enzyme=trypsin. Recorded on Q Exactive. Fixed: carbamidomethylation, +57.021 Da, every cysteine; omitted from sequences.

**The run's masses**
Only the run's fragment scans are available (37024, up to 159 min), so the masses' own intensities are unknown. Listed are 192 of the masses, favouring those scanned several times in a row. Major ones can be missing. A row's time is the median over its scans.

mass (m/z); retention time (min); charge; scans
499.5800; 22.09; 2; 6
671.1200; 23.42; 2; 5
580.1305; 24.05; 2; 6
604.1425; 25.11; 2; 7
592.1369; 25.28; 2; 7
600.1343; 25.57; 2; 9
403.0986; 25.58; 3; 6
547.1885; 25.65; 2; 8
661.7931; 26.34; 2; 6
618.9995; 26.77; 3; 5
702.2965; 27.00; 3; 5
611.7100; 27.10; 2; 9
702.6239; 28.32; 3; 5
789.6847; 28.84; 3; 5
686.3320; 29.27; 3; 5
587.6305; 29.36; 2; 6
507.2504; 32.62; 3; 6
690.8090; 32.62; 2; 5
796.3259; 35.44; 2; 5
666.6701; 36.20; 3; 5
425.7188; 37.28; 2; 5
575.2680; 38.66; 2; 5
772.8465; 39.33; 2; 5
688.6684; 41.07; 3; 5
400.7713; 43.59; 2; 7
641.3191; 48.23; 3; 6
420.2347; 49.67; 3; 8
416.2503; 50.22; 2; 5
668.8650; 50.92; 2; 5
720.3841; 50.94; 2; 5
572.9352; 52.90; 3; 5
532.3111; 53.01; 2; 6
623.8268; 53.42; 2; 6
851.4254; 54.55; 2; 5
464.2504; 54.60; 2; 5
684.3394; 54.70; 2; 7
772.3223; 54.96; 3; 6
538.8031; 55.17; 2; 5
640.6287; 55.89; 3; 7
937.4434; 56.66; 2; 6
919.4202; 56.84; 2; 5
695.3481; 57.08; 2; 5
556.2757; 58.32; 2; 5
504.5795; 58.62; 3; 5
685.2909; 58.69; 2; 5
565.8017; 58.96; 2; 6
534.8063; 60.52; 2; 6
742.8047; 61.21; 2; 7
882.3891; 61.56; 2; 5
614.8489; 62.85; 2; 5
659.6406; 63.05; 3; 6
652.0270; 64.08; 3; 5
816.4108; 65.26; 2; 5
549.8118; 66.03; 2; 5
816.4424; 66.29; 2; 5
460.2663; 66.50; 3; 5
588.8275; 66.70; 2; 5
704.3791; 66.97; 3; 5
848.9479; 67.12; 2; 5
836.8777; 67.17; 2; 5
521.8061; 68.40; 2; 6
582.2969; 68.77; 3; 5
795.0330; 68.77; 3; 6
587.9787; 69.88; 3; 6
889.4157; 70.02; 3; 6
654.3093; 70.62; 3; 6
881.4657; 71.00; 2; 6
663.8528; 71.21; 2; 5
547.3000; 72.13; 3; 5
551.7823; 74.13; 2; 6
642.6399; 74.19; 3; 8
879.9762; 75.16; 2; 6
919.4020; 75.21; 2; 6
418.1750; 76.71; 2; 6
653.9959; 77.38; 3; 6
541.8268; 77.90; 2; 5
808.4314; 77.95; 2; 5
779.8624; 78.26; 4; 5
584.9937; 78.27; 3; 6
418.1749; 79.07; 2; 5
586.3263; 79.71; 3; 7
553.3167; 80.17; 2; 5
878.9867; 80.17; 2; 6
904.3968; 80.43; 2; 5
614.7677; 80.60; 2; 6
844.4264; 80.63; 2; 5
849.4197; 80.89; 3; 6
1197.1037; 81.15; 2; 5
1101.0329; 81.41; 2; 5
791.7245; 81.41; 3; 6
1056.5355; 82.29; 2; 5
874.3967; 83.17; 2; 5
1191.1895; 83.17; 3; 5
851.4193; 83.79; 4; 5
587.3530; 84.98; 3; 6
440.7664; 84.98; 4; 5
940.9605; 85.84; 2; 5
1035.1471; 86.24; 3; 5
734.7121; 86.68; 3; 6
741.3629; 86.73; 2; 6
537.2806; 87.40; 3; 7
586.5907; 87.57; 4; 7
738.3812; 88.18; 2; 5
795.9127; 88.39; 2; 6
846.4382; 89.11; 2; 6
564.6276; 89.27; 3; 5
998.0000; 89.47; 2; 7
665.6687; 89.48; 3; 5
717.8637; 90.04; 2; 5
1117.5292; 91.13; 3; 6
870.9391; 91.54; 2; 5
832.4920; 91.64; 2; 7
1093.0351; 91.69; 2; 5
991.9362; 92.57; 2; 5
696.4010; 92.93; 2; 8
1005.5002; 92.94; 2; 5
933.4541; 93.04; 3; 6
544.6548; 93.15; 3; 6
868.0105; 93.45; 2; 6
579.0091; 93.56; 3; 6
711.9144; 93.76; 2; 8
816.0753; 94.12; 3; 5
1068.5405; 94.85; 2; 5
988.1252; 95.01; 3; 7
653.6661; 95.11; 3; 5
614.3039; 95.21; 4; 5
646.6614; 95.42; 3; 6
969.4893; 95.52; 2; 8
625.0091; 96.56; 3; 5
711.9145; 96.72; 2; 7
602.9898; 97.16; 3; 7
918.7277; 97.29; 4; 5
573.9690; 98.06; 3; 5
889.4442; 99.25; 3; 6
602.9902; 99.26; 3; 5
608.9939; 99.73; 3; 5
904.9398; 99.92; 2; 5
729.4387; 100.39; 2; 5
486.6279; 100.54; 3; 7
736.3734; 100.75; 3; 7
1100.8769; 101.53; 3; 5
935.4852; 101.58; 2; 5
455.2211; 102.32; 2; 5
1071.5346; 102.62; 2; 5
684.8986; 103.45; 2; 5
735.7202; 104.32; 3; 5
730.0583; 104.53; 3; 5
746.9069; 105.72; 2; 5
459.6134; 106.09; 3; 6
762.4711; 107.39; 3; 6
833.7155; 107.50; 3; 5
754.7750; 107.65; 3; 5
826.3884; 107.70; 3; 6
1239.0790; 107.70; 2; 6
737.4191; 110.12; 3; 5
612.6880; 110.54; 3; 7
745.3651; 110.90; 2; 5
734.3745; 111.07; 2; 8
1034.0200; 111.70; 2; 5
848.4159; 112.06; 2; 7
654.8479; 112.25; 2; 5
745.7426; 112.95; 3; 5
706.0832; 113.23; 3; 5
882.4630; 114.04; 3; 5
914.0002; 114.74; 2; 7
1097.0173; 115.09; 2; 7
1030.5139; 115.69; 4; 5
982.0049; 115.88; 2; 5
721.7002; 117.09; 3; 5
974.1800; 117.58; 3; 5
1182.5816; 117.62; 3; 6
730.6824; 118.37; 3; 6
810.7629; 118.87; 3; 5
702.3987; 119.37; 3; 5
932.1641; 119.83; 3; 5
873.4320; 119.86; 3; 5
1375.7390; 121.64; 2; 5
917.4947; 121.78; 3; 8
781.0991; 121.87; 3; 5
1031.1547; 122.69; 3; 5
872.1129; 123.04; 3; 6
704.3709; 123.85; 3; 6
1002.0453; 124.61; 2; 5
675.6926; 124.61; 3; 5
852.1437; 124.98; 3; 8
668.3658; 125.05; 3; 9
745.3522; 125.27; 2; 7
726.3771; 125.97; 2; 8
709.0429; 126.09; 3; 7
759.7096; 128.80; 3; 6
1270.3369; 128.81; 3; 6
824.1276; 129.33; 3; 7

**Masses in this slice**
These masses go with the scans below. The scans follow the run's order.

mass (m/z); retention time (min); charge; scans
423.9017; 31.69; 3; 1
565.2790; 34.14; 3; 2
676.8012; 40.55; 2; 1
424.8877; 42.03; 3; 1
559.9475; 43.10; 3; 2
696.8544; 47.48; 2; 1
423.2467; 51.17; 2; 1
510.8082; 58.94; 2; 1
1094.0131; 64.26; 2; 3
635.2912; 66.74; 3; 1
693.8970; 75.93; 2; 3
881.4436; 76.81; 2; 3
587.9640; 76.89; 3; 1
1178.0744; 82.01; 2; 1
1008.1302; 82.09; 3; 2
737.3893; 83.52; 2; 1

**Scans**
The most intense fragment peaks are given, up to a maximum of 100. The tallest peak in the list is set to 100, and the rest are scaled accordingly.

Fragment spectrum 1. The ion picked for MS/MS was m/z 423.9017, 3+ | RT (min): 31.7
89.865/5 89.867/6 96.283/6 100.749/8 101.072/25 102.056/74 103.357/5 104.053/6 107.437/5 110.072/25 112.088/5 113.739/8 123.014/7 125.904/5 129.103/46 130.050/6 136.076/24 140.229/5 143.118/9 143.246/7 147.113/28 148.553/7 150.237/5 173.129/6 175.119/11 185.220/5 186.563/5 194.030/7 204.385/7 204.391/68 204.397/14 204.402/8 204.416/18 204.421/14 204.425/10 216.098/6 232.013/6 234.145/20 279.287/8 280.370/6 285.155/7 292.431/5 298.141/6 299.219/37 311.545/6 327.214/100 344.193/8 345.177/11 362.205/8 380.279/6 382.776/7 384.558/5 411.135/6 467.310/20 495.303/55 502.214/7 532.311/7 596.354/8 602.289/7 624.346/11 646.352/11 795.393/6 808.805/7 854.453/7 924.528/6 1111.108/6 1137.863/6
Identified fragments: 101.07 immonium Q, 102.06 immonium E, 112.09 immonium R-17, 129.10 y1-18, 147.11 y1, 234.15 y2, 285.16 internal NGI, 298.14 internal PAE, 299.22 a3, 327.21 b3, 344.19 y3-18, 345.18 y3-17, 362.21 y3, 467.31 a5, 495.30 b5, 532.31 y5, 596.35 a6, 624.35 b6, 646.35 y6
Possible identities:
1. RGIPAENGIQSK (99%)

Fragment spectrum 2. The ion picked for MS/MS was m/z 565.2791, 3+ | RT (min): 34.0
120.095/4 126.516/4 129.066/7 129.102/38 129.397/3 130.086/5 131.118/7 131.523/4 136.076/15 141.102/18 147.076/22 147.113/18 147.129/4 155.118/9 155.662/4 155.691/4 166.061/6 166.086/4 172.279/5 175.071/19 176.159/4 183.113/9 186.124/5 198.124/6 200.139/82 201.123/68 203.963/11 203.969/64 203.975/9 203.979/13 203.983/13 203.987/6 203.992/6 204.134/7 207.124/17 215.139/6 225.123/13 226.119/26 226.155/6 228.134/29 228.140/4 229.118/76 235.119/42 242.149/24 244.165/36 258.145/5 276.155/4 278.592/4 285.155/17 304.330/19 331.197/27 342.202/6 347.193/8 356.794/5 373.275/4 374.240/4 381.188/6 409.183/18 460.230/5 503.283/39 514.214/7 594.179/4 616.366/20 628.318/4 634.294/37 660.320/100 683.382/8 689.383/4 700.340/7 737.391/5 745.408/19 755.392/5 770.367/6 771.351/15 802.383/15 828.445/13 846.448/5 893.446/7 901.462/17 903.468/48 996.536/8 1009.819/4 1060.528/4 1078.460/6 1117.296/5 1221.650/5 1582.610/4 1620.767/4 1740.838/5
Identified fragments: 129.10 y1-18, 130.09 y1-17, 147.08 a2, 147.11 y1, 175.07 b2, 226.16 y2-18, 244.17 y2, 331.20 y3, 381.19 a4, 409.18 b4, 460.23 internal PHPQ, 503.28 y5, 616.37 y6, 628.32 internal PHPQPA, 634.29 b6, 745.41 y7, 802.38 b8, 828.45 y8-64, 996.54 y10-64, 1060.53 y10, 1078.46 b10, 1221.65 y12-64
Possible identities:
1. SSPHPQPAM[+15.9949]EIATSPK (99%)

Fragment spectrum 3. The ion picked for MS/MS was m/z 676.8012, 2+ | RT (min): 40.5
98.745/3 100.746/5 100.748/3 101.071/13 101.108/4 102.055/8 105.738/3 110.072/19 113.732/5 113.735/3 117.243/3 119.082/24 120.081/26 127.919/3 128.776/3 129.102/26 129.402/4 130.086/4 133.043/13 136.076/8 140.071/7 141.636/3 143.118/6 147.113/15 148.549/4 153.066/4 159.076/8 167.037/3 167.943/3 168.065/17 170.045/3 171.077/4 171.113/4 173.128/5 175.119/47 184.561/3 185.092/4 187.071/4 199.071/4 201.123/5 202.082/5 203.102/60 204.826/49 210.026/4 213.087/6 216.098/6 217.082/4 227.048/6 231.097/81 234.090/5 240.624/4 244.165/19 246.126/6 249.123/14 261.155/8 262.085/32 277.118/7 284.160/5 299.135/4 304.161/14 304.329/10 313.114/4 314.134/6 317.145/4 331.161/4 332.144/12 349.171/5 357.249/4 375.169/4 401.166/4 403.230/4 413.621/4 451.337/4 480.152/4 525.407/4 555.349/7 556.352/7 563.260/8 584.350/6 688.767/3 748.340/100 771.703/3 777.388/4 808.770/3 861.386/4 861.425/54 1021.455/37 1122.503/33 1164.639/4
Identified fragments: 102.06 immonium E, 133.04 immonium C(cam), 175.12 y1, 203.10 a2, 213.09 b2-18, 231.10 b2, 234.09 internal TC-28, 262.09 internal TC, 304.16 y2, 314.13 b3-18, 332.14 b3, 375.17 internal TCI, 403.23 y3, 563.26 y4, 748.34 y6, 861.43 y7, 1021.46 y8, 1122.50 y9
Possible identities:
1. TETCIANCVER (99%)

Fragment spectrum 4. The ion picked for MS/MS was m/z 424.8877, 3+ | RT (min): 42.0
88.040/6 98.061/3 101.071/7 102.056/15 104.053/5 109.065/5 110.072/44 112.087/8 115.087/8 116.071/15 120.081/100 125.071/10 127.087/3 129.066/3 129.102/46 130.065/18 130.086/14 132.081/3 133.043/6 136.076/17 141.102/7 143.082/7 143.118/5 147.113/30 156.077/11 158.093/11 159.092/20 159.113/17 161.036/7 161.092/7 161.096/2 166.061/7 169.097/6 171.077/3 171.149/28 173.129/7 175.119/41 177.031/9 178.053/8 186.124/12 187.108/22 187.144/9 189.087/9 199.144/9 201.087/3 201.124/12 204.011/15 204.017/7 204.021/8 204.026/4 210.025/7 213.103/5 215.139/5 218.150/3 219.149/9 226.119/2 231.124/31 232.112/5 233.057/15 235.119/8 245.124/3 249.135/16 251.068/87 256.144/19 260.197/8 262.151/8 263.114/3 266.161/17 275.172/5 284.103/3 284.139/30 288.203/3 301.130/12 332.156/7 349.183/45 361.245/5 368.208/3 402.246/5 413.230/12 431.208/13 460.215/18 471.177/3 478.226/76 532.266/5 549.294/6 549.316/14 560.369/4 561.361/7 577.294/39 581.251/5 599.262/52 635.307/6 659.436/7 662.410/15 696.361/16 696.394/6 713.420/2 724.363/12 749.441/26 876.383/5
Identified fragments: 102.06 immonium E, 110.07 immonium H, 112.09 immonium R-17, 120.08 immonium F, 125.07 b2-17^2+, 158.09 y1-17, 159.09 immonium W, 175.12 y1, 245.12 y2-17, 249.14 b2-17, 262.15 y2, 266.16 b2, 332.16 y3-17, 349.18 y3, 431.21 internal PWF, 460.22 y4-18, 478.23 y4, 532.27 b4-17, 549.29 b4, 577.29 y5, 696.36 b5, 724.36 y6
Possible identities:
1. KHPWFVESSR (99%)

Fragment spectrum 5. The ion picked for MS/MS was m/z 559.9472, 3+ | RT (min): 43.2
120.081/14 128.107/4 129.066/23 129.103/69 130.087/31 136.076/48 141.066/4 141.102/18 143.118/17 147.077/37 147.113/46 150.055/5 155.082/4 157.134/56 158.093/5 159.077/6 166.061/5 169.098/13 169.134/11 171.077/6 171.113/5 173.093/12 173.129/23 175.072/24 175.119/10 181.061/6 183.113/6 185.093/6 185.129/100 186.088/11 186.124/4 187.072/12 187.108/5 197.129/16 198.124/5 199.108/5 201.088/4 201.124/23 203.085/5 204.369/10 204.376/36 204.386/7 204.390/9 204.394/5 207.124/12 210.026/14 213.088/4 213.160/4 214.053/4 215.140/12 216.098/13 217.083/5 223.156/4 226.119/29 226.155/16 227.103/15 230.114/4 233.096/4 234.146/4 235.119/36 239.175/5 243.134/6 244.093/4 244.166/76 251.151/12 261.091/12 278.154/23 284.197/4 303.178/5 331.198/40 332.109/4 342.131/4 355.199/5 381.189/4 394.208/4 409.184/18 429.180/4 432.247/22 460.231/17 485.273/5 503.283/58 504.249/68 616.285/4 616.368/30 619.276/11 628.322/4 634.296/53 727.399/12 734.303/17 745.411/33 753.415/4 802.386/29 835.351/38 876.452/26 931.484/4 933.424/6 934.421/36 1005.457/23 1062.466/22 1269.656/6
Relative to scan 2, this peptide measures about 16.00 Da lighter. Recurring here: that scan's b6, b8, y1, y2, y3, y5, y6 and y7. Shifted by that mass: scan 2's b10 to 1062.47.
Identified fragments: 129.10 y1-18, 130.09 y1-17, 147.08 a2, 147.11 y1, 175.07 b2, 226.16 y2-18, 244.17 y2, 331.20 y3, 381.19 a4, 394.21 internal PQPA, 409.18 b4, 429.18 internal PAME, 432.25 y4, 460.23 internal PHPQ, 485.27 y5-18, 503.28 y5, 616.29 b6-18, 616.37 y6, 628.32 internal PHPQPA, 634.30 b6, 727.40 y7-18, 745.41 y7, 802.39 b8, 876.45 y8, 933.42 b9, 1062.47 b10, 1269.66 y12
Possible identities:
1. SSPHPQPAMEIATSPK (99%)

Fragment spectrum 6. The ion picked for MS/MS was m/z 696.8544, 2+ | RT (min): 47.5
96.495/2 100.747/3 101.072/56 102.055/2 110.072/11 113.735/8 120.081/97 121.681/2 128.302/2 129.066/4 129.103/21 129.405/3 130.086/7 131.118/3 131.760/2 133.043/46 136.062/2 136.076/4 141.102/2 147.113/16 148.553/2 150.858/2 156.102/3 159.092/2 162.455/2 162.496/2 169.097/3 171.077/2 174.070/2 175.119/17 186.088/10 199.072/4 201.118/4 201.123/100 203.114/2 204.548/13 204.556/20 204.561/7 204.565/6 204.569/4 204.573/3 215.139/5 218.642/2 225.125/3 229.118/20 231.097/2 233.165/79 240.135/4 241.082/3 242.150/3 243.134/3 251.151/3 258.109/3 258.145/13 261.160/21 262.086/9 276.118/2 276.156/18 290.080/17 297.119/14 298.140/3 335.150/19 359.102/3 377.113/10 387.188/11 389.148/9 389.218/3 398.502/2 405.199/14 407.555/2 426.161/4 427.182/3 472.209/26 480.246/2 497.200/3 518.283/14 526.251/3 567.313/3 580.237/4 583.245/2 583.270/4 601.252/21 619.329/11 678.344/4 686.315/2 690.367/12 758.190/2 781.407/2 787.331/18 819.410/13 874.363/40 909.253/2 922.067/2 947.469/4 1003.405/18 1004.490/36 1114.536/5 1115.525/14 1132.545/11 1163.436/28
Identified fragments: 101.07 immonium Q, 102.06 immonium E, 120.08 immonium F, 129.10 y1-18, 130.09 y1-17, 147.11 y1, 233.17 a2, 258.15 y2-18, 261.16 b2, 276.16 y2, 387.19 y3-18, 389.22 b3, 405.20 y3, 518.28 y4, 619.33 y5, 686.32 b6-17, 690.37 y6, 819.41 y7, 947.47 y8, 1004.49 y9, 1114.54 y10-18, 1115.53 y10-17, 1132.55 y10
Possible identities:
1. FLQGQEATIEEK (99%)

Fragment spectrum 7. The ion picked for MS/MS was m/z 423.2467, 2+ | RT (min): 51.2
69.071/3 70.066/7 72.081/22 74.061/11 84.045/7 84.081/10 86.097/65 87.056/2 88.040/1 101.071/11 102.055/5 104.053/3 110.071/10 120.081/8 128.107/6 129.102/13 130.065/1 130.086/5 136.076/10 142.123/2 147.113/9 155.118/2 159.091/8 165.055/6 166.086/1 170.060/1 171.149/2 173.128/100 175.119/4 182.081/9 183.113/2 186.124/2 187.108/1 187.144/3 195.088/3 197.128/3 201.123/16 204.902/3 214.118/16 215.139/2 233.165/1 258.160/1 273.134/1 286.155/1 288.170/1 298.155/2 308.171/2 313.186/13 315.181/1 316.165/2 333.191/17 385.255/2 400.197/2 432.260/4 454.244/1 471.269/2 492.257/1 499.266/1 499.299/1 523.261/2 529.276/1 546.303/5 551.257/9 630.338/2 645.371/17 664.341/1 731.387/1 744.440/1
Identified fragments: 72.08 immonium V, 74.06 a1, 84.08 immonium K-17, 87.06 immonium N, 129.10 y1-18, 130.09 y1-17, 147.11 y1, 159.09 immonium W, 173.13 a2, 183.11 b2-18, 186.12 internal VN-28, 201.12 b2, 214.12 internal VN, 258.16 internal VW-28, 286.16 internal VW, 313.19 internal VVN, 315.18 y2-18, 316.17 y2-17, 333.19 y2, 400.20 internal NVW, 432.26 y3, 499.27 internal VNVW, 529.28 y4-17, 546.30 y4, 645.37 y5, 744.44 y6
Possible identities:
1. TVVNVWK (98%)

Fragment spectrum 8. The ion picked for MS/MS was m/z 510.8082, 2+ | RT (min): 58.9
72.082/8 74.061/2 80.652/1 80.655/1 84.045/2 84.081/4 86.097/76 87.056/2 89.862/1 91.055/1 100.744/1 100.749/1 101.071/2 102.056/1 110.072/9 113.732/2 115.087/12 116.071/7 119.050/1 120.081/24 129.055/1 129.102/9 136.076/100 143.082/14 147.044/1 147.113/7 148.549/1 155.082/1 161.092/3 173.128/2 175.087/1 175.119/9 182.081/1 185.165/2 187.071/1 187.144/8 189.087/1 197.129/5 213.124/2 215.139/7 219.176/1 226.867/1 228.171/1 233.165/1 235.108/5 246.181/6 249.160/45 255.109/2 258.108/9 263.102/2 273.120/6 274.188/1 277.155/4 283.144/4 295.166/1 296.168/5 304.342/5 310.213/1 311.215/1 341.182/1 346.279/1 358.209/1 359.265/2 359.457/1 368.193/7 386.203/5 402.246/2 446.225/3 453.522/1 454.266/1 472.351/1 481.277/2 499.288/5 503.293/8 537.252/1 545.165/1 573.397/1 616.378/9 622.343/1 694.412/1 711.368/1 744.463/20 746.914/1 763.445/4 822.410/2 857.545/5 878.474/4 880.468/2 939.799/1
Identified fragments: 72.08 immonium V, 74.06 immonium T, 84.08 immonium K-17, 86.10 immonium L/I, 87.06 immonium N, 129.10 y1-18, 136.08 immonium Y, 147.11 y1, 187.14 internal TL-28, 197.13 internal TL-18, 215.14 internal TL, 228.17 y2-18, 246.18 y2, 249.16 a2, 255.11 internal GNT-18, 273.12 internal GNT, 277.16 b2, 359.27 y3, 386.20 internal LGNT, 472.35 y4, 573.40 y5, 744.46 y7, 857.55 y8
Possible identities:
1. YLGNTLIVK (99%)

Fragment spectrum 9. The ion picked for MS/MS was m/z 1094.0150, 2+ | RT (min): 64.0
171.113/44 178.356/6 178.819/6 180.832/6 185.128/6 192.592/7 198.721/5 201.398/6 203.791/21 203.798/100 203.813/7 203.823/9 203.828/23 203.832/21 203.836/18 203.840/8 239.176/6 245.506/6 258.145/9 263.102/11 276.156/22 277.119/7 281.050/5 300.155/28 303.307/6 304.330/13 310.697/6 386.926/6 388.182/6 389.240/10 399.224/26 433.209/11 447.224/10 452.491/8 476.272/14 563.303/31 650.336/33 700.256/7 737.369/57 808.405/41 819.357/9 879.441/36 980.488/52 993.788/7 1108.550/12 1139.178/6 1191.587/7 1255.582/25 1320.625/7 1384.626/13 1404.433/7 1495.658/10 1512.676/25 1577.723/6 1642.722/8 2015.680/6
Identified fragments: 171.11 b2, 185.13 internal AL, 258.15 y2-18, 263.10 internal DF, 276.16 y2, 277.12 internal FE, 300.16 internal ALD, 389.24 y3, 399.22 b4, 447.22 internal ALDF, 476.27 y4, 563.30 y5, 650.34 y6, 737.37 y7, 808.41 y8, 879.44 y9, 980.49 y10, 1108.55 y11, 1191.59 y12-64, 1255.58 y12, 1320.63 y13-64, 1384.63 y13, 1495.66 y14-17, 1512.68 y14, 1577.72 y15-64
Possible identities:
1. VALDFEQEM[+15.9949]QTAASSSSLEK (99%)

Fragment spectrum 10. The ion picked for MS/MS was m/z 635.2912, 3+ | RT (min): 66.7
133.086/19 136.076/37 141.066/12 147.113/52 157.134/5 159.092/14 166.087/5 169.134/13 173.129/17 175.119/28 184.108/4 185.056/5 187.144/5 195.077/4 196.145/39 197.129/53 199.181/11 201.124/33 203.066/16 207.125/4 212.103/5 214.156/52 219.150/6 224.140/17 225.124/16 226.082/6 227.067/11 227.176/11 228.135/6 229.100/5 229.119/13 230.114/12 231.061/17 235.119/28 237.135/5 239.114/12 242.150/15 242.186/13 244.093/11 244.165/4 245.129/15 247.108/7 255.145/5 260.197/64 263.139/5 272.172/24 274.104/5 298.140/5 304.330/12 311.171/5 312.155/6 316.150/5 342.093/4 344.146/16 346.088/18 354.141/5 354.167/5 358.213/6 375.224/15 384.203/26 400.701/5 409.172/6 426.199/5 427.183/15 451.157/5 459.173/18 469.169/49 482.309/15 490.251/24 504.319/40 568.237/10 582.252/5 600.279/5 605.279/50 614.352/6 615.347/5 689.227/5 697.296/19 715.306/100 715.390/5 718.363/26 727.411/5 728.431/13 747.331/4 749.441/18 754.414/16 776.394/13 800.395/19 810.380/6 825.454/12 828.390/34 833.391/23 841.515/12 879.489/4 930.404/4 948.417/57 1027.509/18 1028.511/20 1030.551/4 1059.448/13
Identified fragments: 147.11 y1, 219.15 a2, 242.19 y2-18, 260.20 y2, 344.15 internal DDI, 346.09 internal DDD, 354.14 internal HTD, 375.22 y3, 384.20 b3, 459.17 internal DDLD, 469.17 internal HTDD, 490.25 y4, 600.28 b5, 605.28 y5, 697.30 b6-18, 715.31 b6, 718.36 y6, 800.40 a7, 810.38 b7-18, 828.39 b7, 833.39 y7, 930.40 y8-18, 948.42 y8, 1059.45 y9-17
Possible identities:
1. FVHTDDIQDDLDDDLK (99%)

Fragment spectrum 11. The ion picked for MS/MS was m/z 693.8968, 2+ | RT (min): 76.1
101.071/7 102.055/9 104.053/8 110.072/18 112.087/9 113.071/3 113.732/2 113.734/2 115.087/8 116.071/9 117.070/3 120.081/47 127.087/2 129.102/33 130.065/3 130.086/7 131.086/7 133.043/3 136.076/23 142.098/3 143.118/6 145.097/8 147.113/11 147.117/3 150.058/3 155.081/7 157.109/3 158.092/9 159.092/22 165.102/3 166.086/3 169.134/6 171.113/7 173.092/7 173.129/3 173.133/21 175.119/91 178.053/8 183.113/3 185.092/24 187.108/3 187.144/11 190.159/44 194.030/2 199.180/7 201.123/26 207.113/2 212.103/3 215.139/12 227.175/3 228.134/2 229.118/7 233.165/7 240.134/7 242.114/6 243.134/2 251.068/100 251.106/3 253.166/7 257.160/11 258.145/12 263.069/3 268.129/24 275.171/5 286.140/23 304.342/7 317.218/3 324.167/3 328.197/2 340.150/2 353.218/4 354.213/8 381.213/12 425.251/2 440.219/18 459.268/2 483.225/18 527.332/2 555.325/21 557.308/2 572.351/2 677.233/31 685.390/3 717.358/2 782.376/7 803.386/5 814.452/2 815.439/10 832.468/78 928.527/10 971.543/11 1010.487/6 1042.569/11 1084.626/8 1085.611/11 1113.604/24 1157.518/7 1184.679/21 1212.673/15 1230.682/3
Identified fragments: 112.09 immonium R-17, 136.08 immonium Y, 157.11 y1-18, 158.09 y1-17, 175.12 y1, 185.09 b2, 257.16 y2-17, 258.15 a3, 268.13 b3-18, 286.14 b3, 328.20 y3-17, 381.21 b4-18, 459.27 y4, 527.33 a5, 555.33 b5, 557.31 b10^2+, 572.35 y5, 685.39 p-17^2+, 815.44 b7, 832.47 y7, 928.53 b8, 971.54 y8-17, 1042.57 b9, 1084.63 y9-17, 1085.61 a10, 1113.60 b10, 1184.68 a11, 1212.67 b11
Possible identities:
1. [+42.0106]-AATLRPYLNAVR (99%)

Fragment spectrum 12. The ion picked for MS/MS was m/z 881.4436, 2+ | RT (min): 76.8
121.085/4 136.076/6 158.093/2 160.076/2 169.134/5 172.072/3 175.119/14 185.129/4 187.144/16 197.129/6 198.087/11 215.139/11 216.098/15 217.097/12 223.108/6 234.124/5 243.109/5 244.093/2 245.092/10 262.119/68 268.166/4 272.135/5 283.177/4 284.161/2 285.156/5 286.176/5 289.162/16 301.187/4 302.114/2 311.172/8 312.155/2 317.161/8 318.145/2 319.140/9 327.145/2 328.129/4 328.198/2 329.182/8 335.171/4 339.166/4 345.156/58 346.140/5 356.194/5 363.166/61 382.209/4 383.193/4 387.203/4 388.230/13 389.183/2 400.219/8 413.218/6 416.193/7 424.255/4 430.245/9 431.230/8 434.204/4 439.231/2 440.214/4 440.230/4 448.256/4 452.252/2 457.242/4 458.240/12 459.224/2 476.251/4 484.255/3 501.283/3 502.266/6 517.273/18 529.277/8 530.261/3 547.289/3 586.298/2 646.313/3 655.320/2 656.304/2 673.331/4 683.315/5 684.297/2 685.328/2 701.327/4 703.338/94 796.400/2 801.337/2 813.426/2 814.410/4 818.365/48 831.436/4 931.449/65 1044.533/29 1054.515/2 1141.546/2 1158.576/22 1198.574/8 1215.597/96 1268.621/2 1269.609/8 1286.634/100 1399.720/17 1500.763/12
Identified fragments: 158.09 y1-17, 172.07 internal GN, 175.12 y1, 185.13 internal LA, 187.14 internal TL-28, 197.13 internal TL-18, 198.09 internal NT-18, 215.14 internal TL, 216.10 internal NT, 234.12 a2, 243.11 internal AGN, 245.09 b2-17, 262.12 b2, 268.17 internal TLA-18, 272.14 y2-17, 285.16 internal GNL, 286.18 internal TLA, 289.16 y2, 311.17 internal NTL-18, 329.18 internal NTL, 335.17 a3, 345.16 b3-18, 346.14 b3-17, 356.19 internal LAGN, 363.17 b3, 388.23 y3, 400.22 internal NTLA, 448.26 a4, 458.24 b4-18, 459.22 b4-17, 476.25 b4, 517.27 y4, 529.28 b5-18, 530.26 b5-17, 547.29 b5, 586.30 b6-18, 646.31 y5, 685.33 y6-18, 701.33 b7-17, 703.34 y6, 801.34 y7-17, 813.43 b8-18, 814.41 b8-17, 818.37 y7, 831.44 b8, 931.45 y8, 1044.53 y9, 1141.55 y10-17, 1158.58 y10, 1198.57 y11-17, 1215.60 y11, 1268.62 y12-18, 1269.61 y12-17, 1286.63 y12, 1399.72 y13, 1500.76 y14
Possible identities:
1. FNTLAGNLLDGEEVNR (99%)

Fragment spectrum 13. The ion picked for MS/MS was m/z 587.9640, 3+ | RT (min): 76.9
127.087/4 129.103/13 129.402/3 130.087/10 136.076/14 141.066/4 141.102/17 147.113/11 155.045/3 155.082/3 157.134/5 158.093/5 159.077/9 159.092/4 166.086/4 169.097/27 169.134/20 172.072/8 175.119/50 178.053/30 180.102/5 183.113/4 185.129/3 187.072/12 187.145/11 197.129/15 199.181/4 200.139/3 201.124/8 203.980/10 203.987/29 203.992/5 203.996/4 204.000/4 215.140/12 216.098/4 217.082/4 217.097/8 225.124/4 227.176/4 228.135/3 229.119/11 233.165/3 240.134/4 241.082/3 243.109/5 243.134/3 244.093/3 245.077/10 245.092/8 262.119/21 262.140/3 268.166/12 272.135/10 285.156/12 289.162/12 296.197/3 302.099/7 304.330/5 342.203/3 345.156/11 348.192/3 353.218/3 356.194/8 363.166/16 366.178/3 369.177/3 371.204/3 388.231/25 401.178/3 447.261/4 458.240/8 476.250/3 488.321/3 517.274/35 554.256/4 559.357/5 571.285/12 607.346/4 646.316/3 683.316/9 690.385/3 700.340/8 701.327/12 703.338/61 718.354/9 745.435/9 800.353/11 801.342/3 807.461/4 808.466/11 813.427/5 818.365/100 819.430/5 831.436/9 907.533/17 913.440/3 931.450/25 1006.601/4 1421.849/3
The same neutral mass as scan 12, in a different charge state and at about the same time. The peaks in common include scan 12's y1, y2, y3, y4, y5, y6, y7 and y8.
Identified fragments: 157.13 internal LA-28, 158.09 y1-17, 159.08 internal GE-28, 172.07 internal GN, 175.12 y1, 185.13 internal LA, 187.07 internal GE, 187.15 internal TL-28, 197.13 internal TL-18, 199.18 internal LL-28, 200.14 internal NL-28, 201.12 internal LD-28, 215.14 internal TL, 216.10 internal NT, 227.18 internal LL, 228.14 internal NL, 229.12 internal LD, 243.11 internal AGN, 245.09 b2-17, 262.12 b2, 272.14 y2-17, 285.16 internal GNL, 289.16 y2, 302.10 internal DGE, 342.20 internal LLD, 345.16 b3-18, 356.19 internal LAGN, 363.17 b3, 371.20 y3-17, 388.23 y3, 458.24 b4-18, 476.25 b4, 517.27 y4, 646.32 y5, 700.34 b7-18, 701.33 b7-17, 703.34 y6, 718.35 b7, 800.35 y7-18, 801.34 y7-17, 813.43 b8-18, 818.37 y7, 831.44 b8, 913.44 y8-18, 931.45 y8
Possible identities:
1. FNTLAGNLLDGEEVNR (99%)

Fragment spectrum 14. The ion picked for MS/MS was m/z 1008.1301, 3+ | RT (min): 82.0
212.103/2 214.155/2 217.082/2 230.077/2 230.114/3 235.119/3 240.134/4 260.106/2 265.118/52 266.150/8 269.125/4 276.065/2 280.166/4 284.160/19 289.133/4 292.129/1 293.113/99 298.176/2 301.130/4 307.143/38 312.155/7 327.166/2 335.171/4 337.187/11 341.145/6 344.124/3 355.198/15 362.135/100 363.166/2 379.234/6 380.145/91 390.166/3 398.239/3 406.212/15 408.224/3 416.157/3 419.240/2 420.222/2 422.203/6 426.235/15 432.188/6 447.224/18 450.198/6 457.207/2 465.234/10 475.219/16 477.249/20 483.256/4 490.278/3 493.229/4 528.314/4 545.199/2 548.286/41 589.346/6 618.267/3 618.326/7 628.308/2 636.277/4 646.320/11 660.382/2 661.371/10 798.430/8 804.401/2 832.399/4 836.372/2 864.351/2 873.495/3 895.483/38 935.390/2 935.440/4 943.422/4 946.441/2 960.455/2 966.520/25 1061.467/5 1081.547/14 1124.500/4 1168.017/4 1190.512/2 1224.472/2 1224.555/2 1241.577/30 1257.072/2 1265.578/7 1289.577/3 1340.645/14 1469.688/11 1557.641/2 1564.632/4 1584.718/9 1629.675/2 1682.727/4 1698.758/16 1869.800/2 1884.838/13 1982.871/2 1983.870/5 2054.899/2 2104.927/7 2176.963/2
Identified fragments: 212.10 internal SAA-18, 217.08 internal ES, 230.08 internal ND, 230.11 internal SAA, 235.12 internal PH, 260.11 internal VC, 265.12 a2, 266.15 internal PVS-18, 276.07 internal CD, 280.17 internal SLP-18, 284.16 internal PVS, 289.13 y2-18, 292.13 internal AGY, 293.11 b2, 298.18 internal SLP, 301.13 internal WN, 307.14 y2, 355.20 internal PVSA, 362.14 b3-18, 363.17 internal AAGY, 380.15 b3, 406.21 y3, 416.16 internal WND, 419.24 internal APHI, 426.24 internal PVSAA, 465.23 a4, 475.22 b4-18, 477.25 y4, 483.26 internal PVSAAG, 490.28 internal PHIAA, 493.23 b4, 545.20 internal WNDE, 548.29 y5, 589.35 internal PHIAAV, 661.37 y6, 798.43 y7, 895.48 y8, 966.52 y9, 1081.55 y10, 1224.56 y11-17, 1241.58 y11, 1257.07 y23-17^2+, 1265.58 y23^2+, 1340.65 y12, 1469.69 y13, 1584.72 y14, 1682.73 b15, 1698.76 y15, 1884.84 y16, 2104.93 y18
Possible identities:
1. YESLPVSAAGYWNDEVCDAPHIAAVCK (99%)

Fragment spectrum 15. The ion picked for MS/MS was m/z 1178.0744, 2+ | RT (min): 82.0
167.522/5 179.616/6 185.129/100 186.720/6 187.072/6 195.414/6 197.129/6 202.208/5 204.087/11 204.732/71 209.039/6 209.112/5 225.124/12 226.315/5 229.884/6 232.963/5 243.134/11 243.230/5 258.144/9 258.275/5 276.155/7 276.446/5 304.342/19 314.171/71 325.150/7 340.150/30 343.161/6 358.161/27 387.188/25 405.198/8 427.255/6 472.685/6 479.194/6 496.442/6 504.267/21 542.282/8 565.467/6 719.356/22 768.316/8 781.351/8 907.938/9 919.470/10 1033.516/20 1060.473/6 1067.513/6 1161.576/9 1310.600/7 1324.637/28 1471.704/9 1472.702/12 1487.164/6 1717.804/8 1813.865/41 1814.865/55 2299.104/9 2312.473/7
Identified fragments: 185.13 b2, 225.12 internal LE-18, 243.13 internal LE, 258.14 y2-18, 276.16 y2, 314.17 b3, 340.15 internal ELD-18, 343.16 internal PGST, 358.16 internal ELD, 387.19 y3-18, 405.20 y3, 427.26 b4, 504.27 y4, 542.28 b5, 719.36 y6, 919.47 y8, 1033.52 y9, 1161.58 y10, 1324.64 y11, 1471.70 y12, 1472.70 y12 isotope, 1813.87 y16, 1814.87 y16 isotope
Possible identities:
1. ALELDPGSTFYQNSLSQVEEK (99%)

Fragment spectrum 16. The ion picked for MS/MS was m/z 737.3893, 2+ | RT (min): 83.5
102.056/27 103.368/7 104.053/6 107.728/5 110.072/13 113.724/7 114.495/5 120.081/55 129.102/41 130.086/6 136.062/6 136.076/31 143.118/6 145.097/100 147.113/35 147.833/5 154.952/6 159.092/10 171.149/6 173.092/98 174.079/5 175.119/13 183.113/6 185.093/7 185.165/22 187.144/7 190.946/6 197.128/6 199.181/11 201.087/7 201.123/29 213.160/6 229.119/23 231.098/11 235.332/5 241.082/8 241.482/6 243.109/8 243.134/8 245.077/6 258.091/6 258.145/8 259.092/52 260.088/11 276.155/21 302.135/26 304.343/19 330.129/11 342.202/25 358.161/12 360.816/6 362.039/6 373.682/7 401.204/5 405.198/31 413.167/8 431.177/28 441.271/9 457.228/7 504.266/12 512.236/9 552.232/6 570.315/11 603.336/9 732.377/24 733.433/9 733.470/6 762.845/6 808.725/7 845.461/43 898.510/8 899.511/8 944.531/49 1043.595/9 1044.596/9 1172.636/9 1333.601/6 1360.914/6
Identified fragments: 102.06 immonium E, 129.10 y1-18, 130.09 y1-17, 145.10 a2, 147.11 y1, 173.09 b2, 185.17 internal VL-28, 201.09 internal AE, 201.12 internal EV-28, 213.16 internal VL, 229.12 internal EV, 231.10 internal EE-28, 241.08 internal EE-18, 243.13 internal LE, 258.15 y2-18, 259.09 internal EE, 276.16 y2, 302.14 b3, 330.13 internal AEE, 342.20 internal VLE, 358.16 internal EEV, 405.20 y3, 413.17 b4-18, 431.18 b4, 441.27 internal EVVL, 457.23 internal EEVV, 504.27 y4, 512.24 b5-18, 603.34 y5, 732.38 y6, 845.46 y7, 944.53 y8, 1043.60 y9, 1044.60 y9 isotope, 1172.64 y10
Possible identities:
1. TAEEVVLEVVEEK (99%)

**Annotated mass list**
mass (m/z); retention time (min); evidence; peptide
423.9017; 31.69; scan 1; RGIPAENGIQSK
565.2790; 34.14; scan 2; SSPHPQPAM[+15.9949]EIATSPK
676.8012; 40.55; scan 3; TETCIANCVER
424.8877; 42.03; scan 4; KHPWFVESSR
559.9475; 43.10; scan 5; SSPHPQPAMEIATSPK
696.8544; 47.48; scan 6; FLQGQEATIEEK
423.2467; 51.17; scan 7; TVVNVWK
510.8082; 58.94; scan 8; YLGNTLIVK
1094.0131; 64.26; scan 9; VALDFEQEM[+15.9949]QTAASSSSLEK
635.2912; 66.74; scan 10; FVHTDDIQDDLDDDLK
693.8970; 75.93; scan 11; [+42.0106]-AATLRPYLNAVR
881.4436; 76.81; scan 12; FNTLAGNLLDGEEVNR
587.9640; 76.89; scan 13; FNTLAGNLLDGEEVNR
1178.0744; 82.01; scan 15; ALELDPGSTFYQNSLSQVEEK
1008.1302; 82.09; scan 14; YESLPVSAAGYWNDEVCDAPHIAAVCK
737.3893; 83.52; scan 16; TAEEVVLEVVEEK